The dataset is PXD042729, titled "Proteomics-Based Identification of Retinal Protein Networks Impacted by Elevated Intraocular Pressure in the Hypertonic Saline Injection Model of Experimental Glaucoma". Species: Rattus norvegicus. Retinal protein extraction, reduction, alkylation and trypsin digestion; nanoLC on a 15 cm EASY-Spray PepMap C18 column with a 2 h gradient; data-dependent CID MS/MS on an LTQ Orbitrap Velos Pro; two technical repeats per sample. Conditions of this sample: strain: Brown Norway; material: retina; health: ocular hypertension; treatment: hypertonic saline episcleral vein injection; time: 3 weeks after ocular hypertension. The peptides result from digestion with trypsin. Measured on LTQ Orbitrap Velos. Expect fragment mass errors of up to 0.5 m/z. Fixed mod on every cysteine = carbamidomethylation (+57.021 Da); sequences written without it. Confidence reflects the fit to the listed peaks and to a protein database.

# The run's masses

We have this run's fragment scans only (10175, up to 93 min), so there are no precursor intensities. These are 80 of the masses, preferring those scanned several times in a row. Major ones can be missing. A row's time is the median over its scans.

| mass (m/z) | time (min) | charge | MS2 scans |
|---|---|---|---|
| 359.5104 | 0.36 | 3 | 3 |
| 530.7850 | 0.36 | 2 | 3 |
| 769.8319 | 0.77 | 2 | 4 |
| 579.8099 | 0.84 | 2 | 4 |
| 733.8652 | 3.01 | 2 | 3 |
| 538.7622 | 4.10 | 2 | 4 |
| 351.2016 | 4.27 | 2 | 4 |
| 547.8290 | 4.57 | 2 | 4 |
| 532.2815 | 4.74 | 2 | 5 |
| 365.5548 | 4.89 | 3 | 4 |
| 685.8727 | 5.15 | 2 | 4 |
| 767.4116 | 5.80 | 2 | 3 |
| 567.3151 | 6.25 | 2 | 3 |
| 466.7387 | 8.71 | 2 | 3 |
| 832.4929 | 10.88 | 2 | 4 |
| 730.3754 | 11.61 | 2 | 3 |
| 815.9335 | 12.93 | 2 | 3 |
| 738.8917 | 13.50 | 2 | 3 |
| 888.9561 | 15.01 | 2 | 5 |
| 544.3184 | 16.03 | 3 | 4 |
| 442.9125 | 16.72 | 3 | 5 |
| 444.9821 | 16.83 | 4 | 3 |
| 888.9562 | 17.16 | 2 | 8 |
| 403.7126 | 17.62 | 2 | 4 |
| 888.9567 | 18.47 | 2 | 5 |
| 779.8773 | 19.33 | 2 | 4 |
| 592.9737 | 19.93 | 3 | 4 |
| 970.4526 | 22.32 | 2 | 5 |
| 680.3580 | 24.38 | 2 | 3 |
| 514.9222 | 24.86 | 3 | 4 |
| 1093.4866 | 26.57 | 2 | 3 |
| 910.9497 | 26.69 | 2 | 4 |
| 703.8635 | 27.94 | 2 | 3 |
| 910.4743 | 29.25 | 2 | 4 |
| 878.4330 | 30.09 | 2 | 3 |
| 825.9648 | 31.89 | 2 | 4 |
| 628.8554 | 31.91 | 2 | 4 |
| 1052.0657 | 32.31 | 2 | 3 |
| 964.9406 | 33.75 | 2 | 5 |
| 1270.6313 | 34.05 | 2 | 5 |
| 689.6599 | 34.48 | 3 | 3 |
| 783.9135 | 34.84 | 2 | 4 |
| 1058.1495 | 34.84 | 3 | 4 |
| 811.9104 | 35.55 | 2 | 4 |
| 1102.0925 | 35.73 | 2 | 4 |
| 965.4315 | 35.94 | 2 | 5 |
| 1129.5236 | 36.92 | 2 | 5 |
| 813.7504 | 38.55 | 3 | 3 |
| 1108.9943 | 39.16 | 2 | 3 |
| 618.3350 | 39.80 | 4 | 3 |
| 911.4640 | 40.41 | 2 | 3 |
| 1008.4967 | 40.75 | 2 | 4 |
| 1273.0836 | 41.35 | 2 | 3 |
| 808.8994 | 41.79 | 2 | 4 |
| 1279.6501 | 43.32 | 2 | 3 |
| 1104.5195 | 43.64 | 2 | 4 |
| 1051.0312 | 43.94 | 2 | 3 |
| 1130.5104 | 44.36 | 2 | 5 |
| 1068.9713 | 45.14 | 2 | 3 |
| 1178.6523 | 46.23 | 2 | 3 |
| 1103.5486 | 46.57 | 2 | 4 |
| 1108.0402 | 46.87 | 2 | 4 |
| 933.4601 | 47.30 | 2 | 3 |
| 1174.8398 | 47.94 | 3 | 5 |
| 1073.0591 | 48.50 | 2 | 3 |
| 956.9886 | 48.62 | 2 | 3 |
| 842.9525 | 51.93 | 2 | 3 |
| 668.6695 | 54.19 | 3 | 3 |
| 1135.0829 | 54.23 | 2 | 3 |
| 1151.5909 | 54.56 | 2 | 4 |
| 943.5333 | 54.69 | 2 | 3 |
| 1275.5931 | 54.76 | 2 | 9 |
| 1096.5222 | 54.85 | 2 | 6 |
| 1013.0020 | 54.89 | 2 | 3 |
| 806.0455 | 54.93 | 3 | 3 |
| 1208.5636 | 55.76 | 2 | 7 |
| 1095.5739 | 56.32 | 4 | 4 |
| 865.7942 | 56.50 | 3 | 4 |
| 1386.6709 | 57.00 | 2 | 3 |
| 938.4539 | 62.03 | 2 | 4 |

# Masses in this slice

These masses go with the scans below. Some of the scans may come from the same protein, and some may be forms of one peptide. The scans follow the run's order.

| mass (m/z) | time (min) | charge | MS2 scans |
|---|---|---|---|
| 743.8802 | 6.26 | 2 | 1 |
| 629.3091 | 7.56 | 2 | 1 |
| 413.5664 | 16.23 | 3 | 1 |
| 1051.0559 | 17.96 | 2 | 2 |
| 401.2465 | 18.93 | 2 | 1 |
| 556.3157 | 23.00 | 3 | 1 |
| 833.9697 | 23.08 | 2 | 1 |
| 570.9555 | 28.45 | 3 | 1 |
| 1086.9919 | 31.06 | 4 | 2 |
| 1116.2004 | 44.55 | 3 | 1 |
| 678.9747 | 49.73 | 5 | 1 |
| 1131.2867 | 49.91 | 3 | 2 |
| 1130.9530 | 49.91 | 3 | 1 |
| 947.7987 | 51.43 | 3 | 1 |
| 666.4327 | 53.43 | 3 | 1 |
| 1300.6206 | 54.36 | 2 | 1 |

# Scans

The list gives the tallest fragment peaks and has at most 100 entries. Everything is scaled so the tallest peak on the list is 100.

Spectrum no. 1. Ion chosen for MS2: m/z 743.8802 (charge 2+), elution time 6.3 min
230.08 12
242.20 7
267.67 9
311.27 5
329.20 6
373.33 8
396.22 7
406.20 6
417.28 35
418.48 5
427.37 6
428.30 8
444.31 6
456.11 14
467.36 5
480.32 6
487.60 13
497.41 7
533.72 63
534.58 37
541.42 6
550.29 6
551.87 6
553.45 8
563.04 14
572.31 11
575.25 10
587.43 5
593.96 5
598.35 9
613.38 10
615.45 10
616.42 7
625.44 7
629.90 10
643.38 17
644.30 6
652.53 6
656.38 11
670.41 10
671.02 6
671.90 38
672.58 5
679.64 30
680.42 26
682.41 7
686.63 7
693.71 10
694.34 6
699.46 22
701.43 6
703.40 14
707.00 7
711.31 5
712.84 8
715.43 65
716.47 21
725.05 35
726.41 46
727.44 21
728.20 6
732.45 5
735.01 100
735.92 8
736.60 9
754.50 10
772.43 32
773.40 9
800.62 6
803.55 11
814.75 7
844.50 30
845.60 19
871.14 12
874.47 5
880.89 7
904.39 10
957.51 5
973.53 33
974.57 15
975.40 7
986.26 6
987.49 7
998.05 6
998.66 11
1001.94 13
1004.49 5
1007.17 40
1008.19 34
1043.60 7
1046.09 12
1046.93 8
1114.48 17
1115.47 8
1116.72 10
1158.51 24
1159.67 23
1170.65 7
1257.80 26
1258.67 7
Interpretation: TKVGQEEPSSAPTR (confidence 99%)
Protein: Calcium-binding protein 4 (Cabp4, A6HYU1)
Fragment annotation:
y3	373.33
y4	444.31
y7	715.43
y8	844.50
y9	973.53
y11	1158.51
y12	1257.80
b2	230.08
b3	329.20
b6	643.38
b7	772.43
b10	1043.60
b11	1114.48
y4-NH3	427.37
b3-H2O	311.27
b5-NH3	497.41
b6-H2O	625.44
b7-H2O	754.50
a6	615.45
prec-H2O 2+	735.01
b6 isotope	644.30
y7 isotope	716.47
b7 isotope	773.40
y8 isotope	845.60
y9 isotope	974.57
b11 isotope	1115.47
y12 isotope	1258.67

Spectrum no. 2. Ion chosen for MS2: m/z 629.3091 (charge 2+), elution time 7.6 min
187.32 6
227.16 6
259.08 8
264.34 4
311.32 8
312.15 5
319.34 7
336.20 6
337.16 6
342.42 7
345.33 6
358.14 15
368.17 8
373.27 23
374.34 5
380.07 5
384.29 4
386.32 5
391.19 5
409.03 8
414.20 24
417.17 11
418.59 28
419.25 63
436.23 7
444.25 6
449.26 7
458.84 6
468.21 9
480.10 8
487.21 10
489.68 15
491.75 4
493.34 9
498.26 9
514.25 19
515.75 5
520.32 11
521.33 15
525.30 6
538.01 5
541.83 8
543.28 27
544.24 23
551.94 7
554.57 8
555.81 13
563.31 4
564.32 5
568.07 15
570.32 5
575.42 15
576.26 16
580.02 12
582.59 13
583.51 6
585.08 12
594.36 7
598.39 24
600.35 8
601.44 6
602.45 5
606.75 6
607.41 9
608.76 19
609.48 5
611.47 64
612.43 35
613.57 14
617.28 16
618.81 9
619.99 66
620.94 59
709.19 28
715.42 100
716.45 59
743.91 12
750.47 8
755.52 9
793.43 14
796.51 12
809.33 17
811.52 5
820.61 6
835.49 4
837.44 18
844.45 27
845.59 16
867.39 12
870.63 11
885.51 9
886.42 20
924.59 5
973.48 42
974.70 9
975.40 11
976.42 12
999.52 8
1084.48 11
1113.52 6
Relative to scan 1, the neutral mass is about 229.14 Da lighter. Shared peaks include that scan's y3, y4, y7, y8 and y9. Moved by the same mass: scan 1's b6 to 414.20 (b4 here), b7 to 543.28 (b5 here), b11 to 885.51 (b9 here).
Interpretation: VGQEEPSSAPTR (confidence 99%)
Protein: Calcium-binding protein 4 (Cabp4, A6HYU1)
Fragment annotation:
y3	373.27
y4	444.25
y7	715.42
y8	844.45
y9	973.48
y9 2+	487.21
y11 2+	580.02
b4	414.20
b5	543.28
b9	885.51
y5-NH3	514.25
y6-H2O	600.35
y10-NH3	1084.48
b5-H2O	525.30
b9-H2O	867.39
a4	386.32
prec-H2O 2+	619.99
y3 isotope	374.34
y7 isotope	716.45
y8 isotope	845.59

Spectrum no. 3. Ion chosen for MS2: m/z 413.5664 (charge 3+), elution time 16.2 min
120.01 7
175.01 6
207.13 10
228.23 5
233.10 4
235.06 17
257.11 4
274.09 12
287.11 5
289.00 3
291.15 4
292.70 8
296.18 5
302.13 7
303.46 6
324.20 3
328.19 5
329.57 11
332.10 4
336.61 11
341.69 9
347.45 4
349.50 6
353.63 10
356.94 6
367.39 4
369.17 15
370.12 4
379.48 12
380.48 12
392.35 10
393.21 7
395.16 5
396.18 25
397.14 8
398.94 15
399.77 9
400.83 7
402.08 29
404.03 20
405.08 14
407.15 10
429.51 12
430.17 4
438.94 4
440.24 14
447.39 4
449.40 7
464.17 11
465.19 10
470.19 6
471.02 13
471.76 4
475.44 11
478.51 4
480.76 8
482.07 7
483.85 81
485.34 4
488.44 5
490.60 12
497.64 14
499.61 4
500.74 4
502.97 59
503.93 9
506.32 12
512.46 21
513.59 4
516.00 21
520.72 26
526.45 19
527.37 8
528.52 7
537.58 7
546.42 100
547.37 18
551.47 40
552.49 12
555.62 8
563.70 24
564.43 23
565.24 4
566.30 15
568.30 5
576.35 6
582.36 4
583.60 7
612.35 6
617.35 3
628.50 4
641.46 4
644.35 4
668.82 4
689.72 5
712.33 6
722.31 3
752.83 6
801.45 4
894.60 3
Interpretation: FSM(ox)VIDKGVVK (confidence 95%)
Protein: Peroxiredoxin-5, mitochondrial (Prdx5, Q9R063)
Fragment annotation:
y4	402.08
y8 2+	429.51
y9 2+	502.97
y10 2+	546.42
b2	235.06
b9 2+	497.64
a2	207.13

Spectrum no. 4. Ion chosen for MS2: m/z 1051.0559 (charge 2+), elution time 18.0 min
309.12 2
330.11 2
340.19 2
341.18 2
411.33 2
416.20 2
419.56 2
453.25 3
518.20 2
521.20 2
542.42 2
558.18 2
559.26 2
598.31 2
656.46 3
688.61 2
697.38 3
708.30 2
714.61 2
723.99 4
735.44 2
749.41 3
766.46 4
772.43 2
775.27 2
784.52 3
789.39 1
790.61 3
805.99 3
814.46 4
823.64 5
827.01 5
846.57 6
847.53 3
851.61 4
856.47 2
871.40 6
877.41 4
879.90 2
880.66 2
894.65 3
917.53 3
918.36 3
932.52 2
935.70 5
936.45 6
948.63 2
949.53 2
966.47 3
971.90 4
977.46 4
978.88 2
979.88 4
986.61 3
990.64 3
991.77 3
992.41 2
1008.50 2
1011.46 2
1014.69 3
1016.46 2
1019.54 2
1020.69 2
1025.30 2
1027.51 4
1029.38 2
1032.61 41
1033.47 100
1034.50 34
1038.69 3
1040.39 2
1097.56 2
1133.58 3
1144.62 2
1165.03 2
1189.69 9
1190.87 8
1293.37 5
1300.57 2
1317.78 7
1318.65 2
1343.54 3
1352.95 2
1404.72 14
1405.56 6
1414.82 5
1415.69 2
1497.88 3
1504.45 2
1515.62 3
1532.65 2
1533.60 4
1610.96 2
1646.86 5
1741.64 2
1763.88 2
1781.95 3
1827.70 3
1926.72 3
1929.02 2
Interpretation: AAAELLQSQGSQAGGSQTLKR (confidence 99%)
Protein: Septin (Septin6, A0A8I6AA08)
Fragment annotation:
y8	846.57
y9	917.53
y12	1189.69
y13	1317.78
y14	1404.72
y16 2+	823.64
b7	697.38
b8	784.52
y7-NH3	772.43
y10-H2O	1027.51
b8-H2O	766.46
b9-H2O	894.65
b11-H2O	1038.69
b19-NH3	1781.95
y8 isotope	847.53
y13 isotope	1318.65
y14 isotope	1405.56

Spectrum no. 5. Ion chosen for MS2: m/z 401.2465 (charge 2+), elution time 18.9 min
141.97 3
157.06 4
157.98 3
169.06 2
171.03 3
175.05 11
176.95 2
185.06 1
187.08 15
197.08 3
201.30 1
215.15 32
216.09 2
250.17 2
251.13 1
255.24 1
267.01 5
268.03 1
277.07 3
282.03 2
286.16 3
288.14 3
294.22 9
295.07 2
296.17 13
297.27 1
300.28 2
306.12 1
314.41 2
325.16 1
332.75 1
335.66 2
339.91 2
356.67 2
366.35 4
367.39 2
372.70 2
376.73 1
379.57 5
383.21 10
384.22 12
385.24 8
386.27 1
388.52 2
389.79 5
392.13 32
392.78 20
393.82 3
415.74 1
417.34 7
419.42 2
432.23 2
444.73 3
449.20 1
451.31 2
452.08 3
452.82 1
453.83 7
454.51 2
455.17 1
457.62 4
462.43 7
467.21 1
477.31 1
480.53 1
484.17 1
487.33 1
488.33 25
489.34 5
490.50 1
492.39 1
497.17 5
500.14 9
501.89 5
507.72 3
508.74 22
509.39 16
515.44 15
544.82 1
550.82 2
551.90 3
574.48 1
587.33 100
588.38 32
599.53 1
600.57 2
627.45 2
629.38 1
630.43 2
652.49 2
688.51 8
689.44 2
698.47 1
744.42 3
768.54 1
Interpretation: ITVAELR (confidence 99%)
Protein: Calcium-binding protein 4 (Cabp4, A6HYU1)
Fragment annotation:
y1	175.05
y2	288.14
y3	417.34
y4	488.33
y5	587.33
y5 2+	294.22
y6	688.51
b2	215.15
b6	627.45
b2-H2O	197.08
b3-H2O	296.17
a2	187.08
a3	286.16
prec-H2O 2+	392.13
y4 isotope	489.34
y5 isotope	588.38
y6 isotope	689.44

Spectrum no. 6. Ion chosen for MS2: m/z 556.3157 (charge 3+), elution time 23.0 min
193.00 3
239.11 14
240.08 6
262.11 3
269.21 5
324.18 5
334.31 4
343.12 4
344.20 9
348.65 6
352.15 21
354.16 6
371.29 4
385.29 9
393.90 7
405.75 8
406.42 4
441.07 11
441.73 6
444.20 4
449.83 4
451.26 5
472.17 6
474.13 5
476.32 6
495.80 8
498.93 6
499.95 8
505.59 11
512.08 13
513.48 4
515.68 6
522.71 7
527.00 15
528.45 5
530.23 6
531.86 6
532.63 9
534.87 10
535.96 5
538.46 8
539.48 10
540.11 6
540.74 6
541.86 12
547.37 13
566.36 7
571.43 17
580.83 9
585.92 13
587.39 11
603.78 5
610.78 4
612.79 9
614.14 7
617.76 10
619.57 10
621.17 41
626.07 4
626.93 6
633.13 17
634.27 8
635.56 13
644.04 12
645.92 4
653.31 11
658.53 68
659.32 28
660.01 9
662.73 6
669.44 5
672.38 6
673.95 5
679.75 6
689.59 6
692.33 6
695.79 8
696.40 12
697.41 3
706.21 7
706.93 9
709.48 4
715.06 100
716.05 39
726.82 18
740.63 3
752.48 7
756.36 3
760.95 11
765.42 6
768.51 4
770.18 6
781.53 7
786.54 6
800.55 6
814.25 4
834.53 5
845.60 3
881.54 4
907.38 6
Interpretation: THLPGFVEQAGALKAK (confidence 99%)
Protein: Peroxiredoxin-5, mitochondrial (Prdx5, Q9R063)
Fragment annotation:
y6	587.39
y8	786.54
y14 2+	715.06
b2	239.11
b3	352.15
b6	653.31
b8	881.54
b9 2+	505.59
b15 2+	760.95
a3	324.18
y13 2+ or y7	658.53

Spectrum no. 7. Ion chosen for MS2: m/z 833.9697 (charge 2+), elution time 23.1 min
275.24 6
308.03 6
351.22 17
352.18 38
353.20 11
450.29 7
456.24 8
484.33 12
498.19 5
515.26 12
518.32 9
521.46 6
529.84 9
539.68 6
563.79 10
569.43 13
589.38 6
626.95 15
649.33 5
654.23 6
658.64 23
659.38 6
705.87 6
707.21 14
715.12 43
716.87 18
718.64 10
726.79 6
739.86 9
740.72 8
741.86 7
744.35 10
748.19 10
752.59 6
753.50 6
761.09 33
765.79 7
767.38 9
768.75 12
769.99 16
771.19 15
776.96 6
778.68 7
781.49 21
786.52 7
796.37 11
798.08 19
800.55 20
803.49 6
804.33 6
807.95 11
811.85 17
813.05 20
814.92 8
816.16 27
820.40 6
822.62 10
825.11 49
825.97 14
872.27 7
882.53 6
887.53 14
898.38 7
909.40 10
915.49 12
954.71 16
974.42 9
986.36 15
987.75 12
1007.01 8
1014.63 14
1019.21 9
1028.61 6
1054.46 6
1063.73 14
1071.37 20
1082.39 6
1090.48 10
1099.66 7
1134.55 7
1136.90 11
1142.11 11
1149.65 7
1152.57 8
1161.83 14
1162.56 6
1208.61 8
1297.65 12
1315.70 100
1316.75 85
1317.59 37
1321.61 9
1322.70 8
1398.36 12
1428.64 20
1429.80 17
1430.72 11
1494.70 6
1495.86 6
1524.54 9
Same neutral mass as scan 6, at another charge and at about the same time. Shared peaks include scan 6's b3, b15 2+, y8 and y14 2+.
Interpretation: THLPGFVEQAGALKAK (confidence 99%)
Protein: Peroxiredoxin-5, mitochondrial (Prdx5, Q9R063)
Fragment annotation:
y8	786.52
y9	915.49
y10	1014.63
y11	1161.83
y13	1315.70
y14	1428.64
y14 2+	715.12
b3	352.18
b12	1208.61
b13	1321.61
b15 2+	761.09
y9-NH3	898.38
y13-H2O	1297.65
y6-H2O or b11 2+	569.43
y13 2+ or y7	658.64
prec-H2O 2+	825.11
b3 isotope	353.20
y13 isotope	1316.75
b13 isotope	1322.70
y14 isotope	1429.80

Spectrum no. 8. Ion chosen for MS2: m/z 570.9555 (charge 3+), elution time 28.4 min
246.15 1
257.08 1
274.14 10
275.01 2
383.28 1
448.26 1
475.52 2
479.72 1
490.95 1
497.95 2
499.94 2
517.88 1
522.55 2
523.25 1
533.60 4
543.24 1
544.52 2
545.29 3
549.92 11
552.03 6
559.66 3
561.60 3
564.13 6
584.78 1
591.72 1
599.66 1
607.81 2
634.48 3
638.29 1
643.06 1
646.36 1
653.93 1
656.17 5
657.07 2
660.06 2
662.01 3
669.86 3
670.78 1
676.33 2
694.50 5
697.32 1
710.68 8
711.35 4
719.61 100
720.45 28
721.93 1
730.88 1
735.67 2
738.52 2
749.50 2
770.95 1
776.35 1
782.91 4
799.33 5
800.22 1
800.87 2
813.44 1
Interpretation: ICPSDTVAEAVANHVK (confidence 90%)
Protein: Interphotoreceptor matrix proteoglycan 2 (Impg2, P70628)
Fragment annotation:
y14 2+	719.61
y15 2+	799.33
b2	274.14
b15 2+	782.91

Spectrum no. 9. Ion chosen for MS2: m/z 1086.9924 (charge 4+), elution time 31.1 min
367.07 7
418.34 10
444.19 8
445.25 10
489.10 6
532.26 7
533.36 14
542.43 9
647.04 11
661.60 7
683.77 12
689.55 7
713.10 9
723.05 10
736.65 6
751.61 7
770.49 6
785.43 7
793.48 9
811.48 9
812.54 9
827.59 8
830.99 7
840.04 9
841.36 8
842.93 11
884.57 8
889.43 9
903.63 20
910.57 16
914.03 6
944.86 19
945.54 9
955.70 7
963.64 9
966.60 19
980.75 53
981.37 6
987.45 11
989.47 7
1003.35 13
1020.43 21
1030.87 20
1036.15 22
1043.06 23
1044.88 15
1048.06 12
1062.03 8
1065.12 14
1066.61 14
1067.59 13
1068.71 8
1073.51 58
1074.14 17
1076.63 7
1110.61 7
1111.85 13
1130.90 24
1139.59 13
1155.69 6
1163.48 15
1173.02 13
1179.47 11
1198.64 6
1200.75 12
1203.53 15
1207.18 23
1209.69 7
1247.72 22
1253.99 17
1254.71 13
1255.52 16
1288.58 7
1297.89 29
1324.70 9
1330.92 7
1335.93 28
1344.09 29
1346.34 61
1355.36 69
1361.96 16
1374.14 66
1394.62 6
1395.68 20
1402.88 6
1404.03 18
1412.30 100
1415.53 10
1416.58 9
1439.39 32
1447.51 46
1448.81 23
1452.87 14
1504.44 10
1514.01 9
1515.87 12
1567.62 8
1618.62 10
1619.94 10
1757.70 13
Interpretation: LILDVEKTPTPLMANDSTETSEAGEEEEDHEGDSENKER (confidence 90%)
Protein: Vesicle amine transport 1-like (Vat1l, M0R3N4)
Fragment annotation:
y9 2+	532.26
y10	1200.75
y12 2+	723.05
y16 2+	944.86
y17 2+	980.75
y18 2+	1044.88
y21 2+	1203.53
y22 2+	1253.99
y24 2+	1355.36
y25 2+	1412.30
y26 2+	1447.51
y29 2+	1618.62
b7	811.48
b10	1110.61
b28 2+	1515.87
y23-H2O 2+	1288.58
b7-H2O	793.48
b15-NH3	1619.94
b20-H2O 2+	1076.63
a8	884.57
y23 2+ or y35 3+	1297.89

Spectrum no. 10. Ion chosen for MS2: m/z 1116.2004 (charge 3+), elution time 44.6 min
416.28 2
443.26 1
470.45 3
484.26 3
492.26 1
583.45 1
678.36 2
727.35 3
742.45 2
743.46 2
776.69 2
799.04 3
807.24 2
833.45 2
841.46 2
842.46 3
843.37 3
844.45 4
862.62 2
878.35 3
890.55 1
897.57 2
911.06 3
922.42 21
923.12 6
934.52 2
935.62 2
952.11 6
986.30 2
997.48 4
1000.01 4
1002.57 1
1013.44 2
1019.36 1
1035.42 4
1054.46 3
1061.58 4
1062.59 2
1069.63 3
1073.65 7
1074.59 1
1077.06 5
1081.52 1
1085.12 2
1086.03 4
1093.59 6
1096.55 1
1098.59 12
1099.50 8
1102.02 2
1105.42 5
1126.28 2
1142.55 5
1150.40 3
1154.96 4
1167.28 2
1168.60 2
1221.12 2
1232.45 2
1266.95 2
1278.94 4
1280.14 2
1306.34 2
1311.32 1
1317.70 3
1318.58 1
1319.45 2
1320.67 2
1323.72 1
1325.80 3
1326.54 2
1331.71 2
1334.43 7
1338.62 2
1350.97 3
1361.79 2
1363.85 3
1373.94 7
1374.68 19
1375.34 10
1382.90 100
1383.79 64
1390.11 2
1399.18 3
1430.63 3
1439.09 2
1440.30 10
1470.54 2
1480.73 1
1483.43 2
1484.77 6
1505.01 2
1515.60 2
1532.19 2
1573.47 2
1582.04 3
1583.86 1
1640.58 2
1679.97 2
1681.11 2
Interpretation: AIVDALPPPCESACALPMDVDKWFHHQKN (confidence 90%)
Protein: inorganic diphosphatase (Ppa1, Q499R7)
Fragment annotation:
y10	1338.62
y11 2+	727.35
y16 2+	1013.44
y23 2+	1382.90
y23 3+	922.42
b5	470.45
b20 2+	1054.46
y10-H2O	1320.67

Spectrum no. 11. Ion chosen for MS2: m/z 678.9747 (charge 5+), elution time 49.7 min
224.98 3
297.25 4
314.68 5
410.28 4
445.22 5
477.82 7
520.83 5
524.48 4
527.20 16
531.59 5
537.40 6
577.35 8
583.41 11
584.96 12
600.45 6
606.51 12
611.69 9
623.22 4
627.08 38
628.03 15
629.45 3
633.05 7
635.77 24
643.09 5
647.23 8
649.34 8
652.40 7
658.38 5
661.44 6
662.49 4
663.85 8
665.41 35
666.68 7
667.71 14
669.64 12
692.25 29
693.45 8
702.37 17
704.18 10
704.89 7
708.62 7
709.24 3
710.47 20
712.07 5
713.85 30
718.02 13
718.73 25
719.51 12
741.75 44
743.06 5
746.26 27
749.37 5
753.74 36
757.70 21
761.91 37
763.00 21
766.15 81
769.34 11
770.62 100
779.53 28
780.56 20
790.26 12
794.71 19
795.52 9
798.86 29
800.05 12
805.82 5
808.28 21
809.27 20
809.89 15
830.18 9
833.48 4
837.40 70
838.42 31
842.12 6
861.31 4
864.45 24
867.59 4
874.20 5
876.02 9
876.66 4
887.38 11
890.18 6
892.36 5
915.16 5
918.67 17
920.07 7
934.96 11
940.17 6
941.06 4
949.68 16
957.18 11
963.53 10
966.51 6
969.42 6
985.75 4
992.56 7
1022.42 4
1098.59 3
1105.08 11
Interpretation: ISLPLPNFSSLNLRETNLESLPLVDTHSKR (confidence 99%)
Protein: Vimentin (Vim, P31000)
Fragment annotation:
y4	527.20
y10 2+	583.41
y11 2+	627.08
y16 2+	920.07
y19 3+	741.75
y21 3+	808.28
y22 3+	837.40
b5	524.48
b9	969.42
b8-H2O	864.45

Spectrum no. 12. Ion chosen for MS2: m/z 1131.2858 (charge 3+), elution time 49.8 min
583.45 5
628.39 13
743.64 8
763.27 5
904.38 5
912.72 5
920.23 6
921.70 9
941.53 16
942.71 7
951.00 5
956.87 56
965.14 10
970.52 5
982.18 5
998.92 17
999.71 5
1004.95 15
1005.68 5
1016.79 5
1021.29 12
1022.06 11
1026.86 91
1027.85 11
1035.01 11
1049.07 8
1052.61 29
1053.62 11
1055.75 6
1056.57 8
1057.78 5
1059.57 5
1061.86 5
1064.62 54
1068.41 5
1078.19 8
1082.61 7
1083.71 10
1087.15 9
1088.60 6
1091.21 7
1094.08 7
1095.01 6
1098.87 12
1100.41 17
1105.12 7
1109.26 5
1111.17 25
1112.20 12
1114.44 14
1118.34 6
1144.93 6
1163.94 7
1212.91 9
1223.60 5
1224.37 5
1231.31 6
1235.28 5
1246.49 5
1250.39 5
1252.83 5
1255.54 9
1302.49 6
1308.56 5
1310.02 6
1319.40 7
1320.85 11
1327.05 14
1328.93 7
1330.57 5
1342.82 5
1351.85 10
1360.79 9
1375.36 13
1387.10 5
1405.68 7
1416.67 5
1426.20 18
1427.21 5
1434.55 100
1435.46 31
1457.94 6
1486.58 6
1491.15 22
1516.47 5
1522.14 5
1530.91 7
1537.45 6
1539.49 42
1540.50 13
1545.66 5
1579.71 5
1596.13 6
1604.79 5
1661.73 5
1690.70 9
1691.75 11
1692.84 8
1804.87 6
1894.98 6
Interpretation: ISLPLPNFSSLNLRETNLESLPLVDTHSKR isolated at M+1 (confidence 60%) or ISLPLPN(deam)FSSLNLRETNLESLPLVDTHSKR (confidence 10%) or ISLPLPNFSSLNLRETN(deam)LESLPLVDTHSKR (confidence 10%) or none of these (confidence 20%)
Protein: Vimentin (Vim, P31000), if the peptide is right
Fragment annotation for the leading candidate:
y5	628.39
y9	1052.61
y11	1252.83
y16 2+	920.23
y22 2+	1255.54
y23 2+	1328.93
y25 2+	1434.55
y25 3+	956.87
y26 2+	1491.15
y27 2+	1539.49
y27 3+	1026.86
y28 2+	1596.13
y28 3+	1064.62
b10	1056.57
b18 2+	1005.68
a9	941.53
y9 isotope	1053.62

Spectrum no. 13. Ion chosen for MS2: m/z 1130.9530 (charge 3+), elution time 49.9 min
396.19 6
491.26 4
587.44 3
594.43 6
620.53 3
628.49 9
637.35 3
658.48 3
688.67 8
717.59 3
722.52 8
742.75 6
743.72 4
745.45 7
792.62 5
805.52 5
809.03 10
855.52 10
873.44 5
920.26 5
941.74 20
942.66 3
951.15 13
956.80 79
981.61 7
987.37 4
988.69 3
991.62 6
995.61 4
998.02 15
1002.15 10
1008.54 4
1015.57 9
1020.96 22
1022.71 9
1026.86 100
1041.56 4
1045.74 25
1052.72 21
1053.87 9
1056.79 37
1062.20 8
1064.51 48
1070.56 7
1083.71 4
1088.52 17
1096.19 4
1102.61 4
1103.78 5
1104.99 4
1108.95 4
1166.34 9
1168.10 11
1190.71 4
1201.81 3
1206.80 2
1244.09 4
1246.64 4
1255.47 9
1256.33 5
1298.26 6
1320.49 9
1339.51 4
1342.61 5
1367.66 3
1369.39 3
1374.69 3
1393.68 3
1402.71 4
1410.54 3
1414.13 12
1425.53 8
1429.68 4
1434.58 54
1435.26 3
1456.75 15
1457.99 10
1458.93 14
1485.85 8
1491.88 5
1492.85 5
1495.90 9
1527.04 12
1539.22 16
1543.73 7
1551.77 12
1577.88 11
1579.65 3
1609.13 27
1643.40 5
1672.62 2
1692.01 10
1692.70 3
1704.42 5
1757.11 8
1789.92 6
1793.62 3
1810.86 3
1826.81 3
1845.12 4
Interpretation: ISLPLPNFSSLNLRETNLESLPLVDTHSKR (confidence 90%)
Protein: Vimentin (Vim, P31000)
Fragment annotation:
y5	628.49
y9	1052.72
y15 2+	855.52
y16 2+	920.26
y17 2+	998.02
y20 2+	1168.10
y22 2+	1255.47
y25 2+	1434.58
y25 3+	956.80
y27 3+	1026.86
y28 3+	1064.51
b10	1056.79
y18-H2O 2+	1045.74
y25-H2O 2+	1425.53
b7-H2O	717.59
a9	941.74
y14 or b29 2+	1609.13
y9 isotope	1053.87

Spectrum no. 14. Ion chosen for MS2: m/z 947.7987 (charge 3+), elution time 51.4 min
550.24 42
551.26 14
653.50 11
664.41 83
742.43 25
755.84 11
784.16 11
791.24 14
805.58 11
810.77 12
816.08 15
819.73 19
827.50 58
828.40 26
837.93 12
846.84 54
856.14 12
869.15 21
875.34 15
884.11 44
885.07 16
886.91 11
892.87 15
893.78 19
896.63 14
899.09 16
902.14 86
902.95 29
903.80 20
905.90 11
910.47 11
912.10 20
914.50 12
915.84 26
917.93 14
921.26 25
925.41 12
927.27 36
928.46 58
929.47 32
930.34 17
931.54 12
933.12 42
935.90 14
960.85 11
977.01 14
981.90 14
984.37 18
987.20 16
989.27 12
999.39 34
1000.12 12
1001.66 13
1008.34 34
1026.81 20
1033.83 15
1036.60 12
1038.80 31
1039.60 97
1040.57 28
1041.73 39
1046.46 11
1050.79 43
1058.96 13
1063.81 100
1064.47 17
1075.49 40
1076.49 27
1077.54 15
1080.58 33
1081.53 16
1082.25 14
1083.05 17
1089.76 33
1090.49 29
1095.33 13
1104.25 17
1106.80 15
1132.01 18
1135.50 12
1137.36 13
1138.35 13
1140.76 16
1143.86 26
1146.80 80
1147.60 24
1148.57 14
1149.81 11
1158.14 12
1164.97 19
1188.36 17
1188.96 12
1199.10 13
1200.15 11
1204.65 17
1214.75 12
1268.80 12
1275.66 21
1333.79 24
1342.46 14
Interpretation: EKNAIGEPTVPSTLAEEFTYNPFMR (confidence 99%)
Protein: Hydroxyacylglutathione hydrolase, mitochondrial (Hagh, A6HCX7)
Fragment annotation:
y4	550.24
y5	664.41
y6	827.50
y7	928.46
y8	1075.49
y9	1204.65
y15 2+	902.14
y18 2+	1050.79
y20 2+	1143.86
b7	742.43
b10	1039.60
b16 2+	819.73
b17 2+	884.11
b19 2+	1008.34
b20 2+	1089.76
b21 2+	1146.80
b23 2+	1268.80
y4 isotope	551.26
y6 isotope	828.40
y7 isotope	929.47
b10 isotope	1040.57
y8 isotope	1076.49

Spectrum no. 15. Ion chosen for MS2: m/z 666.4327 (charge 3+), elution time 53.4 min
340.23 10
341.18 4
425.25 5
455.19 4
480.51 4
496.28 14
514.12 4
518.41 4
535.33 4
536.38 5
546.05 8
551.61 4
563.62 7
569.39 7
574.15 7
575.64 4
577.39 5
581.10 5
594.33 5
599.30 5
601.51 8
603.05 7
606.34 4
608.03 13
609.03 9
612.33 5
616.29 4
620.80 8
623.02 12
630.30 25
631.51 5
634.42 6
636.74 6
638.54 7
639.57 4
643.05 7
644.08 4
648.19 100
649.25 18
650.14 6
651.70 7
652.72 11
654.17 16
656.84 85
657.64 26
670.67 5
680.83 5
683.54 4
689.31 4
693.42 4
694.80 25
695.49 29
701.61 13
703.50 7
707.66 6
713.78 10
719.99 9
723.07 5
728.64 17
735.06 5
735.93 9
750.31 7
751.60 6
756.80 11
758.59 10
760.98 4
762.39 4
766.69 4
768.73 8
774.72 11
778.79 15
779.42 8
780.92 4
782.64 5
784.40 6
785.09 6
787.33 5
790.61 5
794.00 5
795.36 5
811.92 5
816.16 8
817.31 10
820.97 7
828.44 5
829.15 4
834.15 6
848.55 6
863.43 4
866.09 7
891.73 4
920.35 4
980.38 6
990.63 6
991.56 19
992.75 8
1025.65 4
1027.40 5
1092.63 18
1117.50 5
Interpretation: no reliable match

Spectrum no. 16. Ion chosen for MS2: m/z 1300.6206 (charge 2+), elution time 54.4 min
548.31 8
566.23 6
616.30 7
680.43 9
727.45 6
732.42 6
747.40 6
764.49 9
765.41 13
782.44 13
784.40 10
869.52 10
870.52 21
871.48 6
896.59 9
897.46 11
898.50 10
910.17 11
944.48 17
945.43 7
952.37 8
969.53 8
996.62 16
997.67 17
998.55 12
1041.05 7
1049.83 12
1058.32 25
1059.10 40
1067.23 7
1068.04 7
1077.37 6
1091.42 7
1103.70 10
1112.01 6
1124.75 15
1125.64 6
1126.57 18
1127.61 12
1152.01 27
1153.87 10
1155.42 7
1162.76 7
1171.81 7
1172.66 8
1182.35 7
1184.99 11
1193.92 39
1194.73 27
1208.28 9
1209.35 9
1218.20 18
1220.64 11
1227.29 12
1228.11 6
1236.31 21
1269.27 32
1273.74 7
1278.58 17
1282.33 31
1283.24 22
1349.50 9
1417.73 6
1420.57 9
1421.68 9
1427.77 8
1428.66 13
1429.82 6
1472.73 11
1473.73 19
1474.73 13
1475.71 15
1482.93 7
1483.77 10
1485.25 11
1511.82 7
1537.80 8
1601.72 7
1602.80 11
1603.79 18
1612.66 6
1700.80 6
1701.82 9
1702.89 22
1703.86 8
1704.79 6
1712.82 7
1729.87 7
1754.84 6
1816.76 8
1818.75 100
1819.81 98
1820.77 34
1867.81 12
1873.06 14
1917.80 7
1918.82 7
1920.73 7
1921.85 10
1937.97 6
Interpretation: NAIGEPTVPSTLAEEFTYNPFM(ox)R (confidence 99%)
Protein: Hydroxyacylglutathione hydrolase, mitochondrial (Hagh, A6HCX7)
Fragment annotation:
y4	566.23
y5	680.43
y7	944.48
y8	1091.42
y9	1220.64
y10	1349.50
y11	1420.57
y15	1818.75
y15 2+	910.17
y16	1917.80
y21 2+	1208.28
b8	782.44
b18	1920.73
y4-H2O	548.31
b8-H2O	764.49
b8-NH3	765.41
b12-H2O	1162.76
a17	1729.87
y7 isotope	945.43
y11 isotope	1421.68
y15 isotope	1819.81
y16 isotope	1918.82

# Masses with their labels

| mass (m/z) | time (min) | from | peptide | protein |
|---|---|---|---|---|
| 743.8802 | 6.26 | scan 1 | TKVGQEEPSSAPTR | Cabp4 |
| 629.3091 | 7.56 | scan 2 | VGQEEPSSAPTR | Cabp4 |
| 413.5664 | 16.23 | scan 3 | FSM(ox)VIDKGVVK | Prdx5 |
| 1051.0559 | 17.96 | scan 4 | AAAELLQSQGSQAGGSQTLKR | Septin6 |
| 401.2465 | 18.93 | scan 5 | ITVAELR | Cabp4 |
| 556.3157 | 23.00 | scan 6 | THLPGFVEQAGALKAK | Prdx5 |
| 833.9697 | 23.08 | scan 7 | THLPGFVEQAGALKAK | Prdx5 |
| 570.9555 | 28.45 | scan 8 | ICPSDTVAEAVANHVK | Impg2 |
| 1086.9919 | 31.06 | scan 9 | LILDVEKTPTPLMANDSTETSEAGEEEEDHEGDSENKER | Vat1l |
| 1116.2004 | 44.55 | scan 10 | AIVDALPPPCESACALPMDVDKWFHHQKN | Ppa1 |
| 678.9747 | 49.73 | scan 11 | ISLPLPNFSSLNLRETNLESLPLVDTHSKR | Vim |
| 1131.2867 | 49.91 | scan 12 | ISLPLPNFSSLNLRETNLESLPLVDTHSKR isolated at M+1 (uncertain) | Vim, if the peptide is right |
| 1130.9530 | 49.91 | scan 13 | ISLPLPNFSSLNLRETNLESLPLVDTHSKR | Vim |
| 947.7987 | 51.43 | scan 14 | EKNAIGEPTVPSTLAEEFTYNPFMR | Hagh |
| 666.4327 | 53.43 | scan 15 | no label | - |
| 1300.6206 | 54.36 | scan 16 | NAIGEPTVPSTLAEEFTYNPFM(ox)R | Hagh |

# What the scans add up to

- Scans 1, 2 and 5: 3 peptides of Calcium-binding protein 4 (Cabp4, A6HYU1). These scans cover residues 72-85 and 222-228 of its 271 residues.
- Scans 3, 6 and 7: 2 peptides of Peroxiredoxin-5, mitochondrial (Prdx5, Q9R063). These scans cover residues 102-117 and 180-190 of its 213 residues.
- Scans 14 and 16: 2 peptides of Hydroxyacylglutathione hydrolase, mitochondrial (Hagh, A6HCX7). These scans cover residues 251-275 of its 309 residues.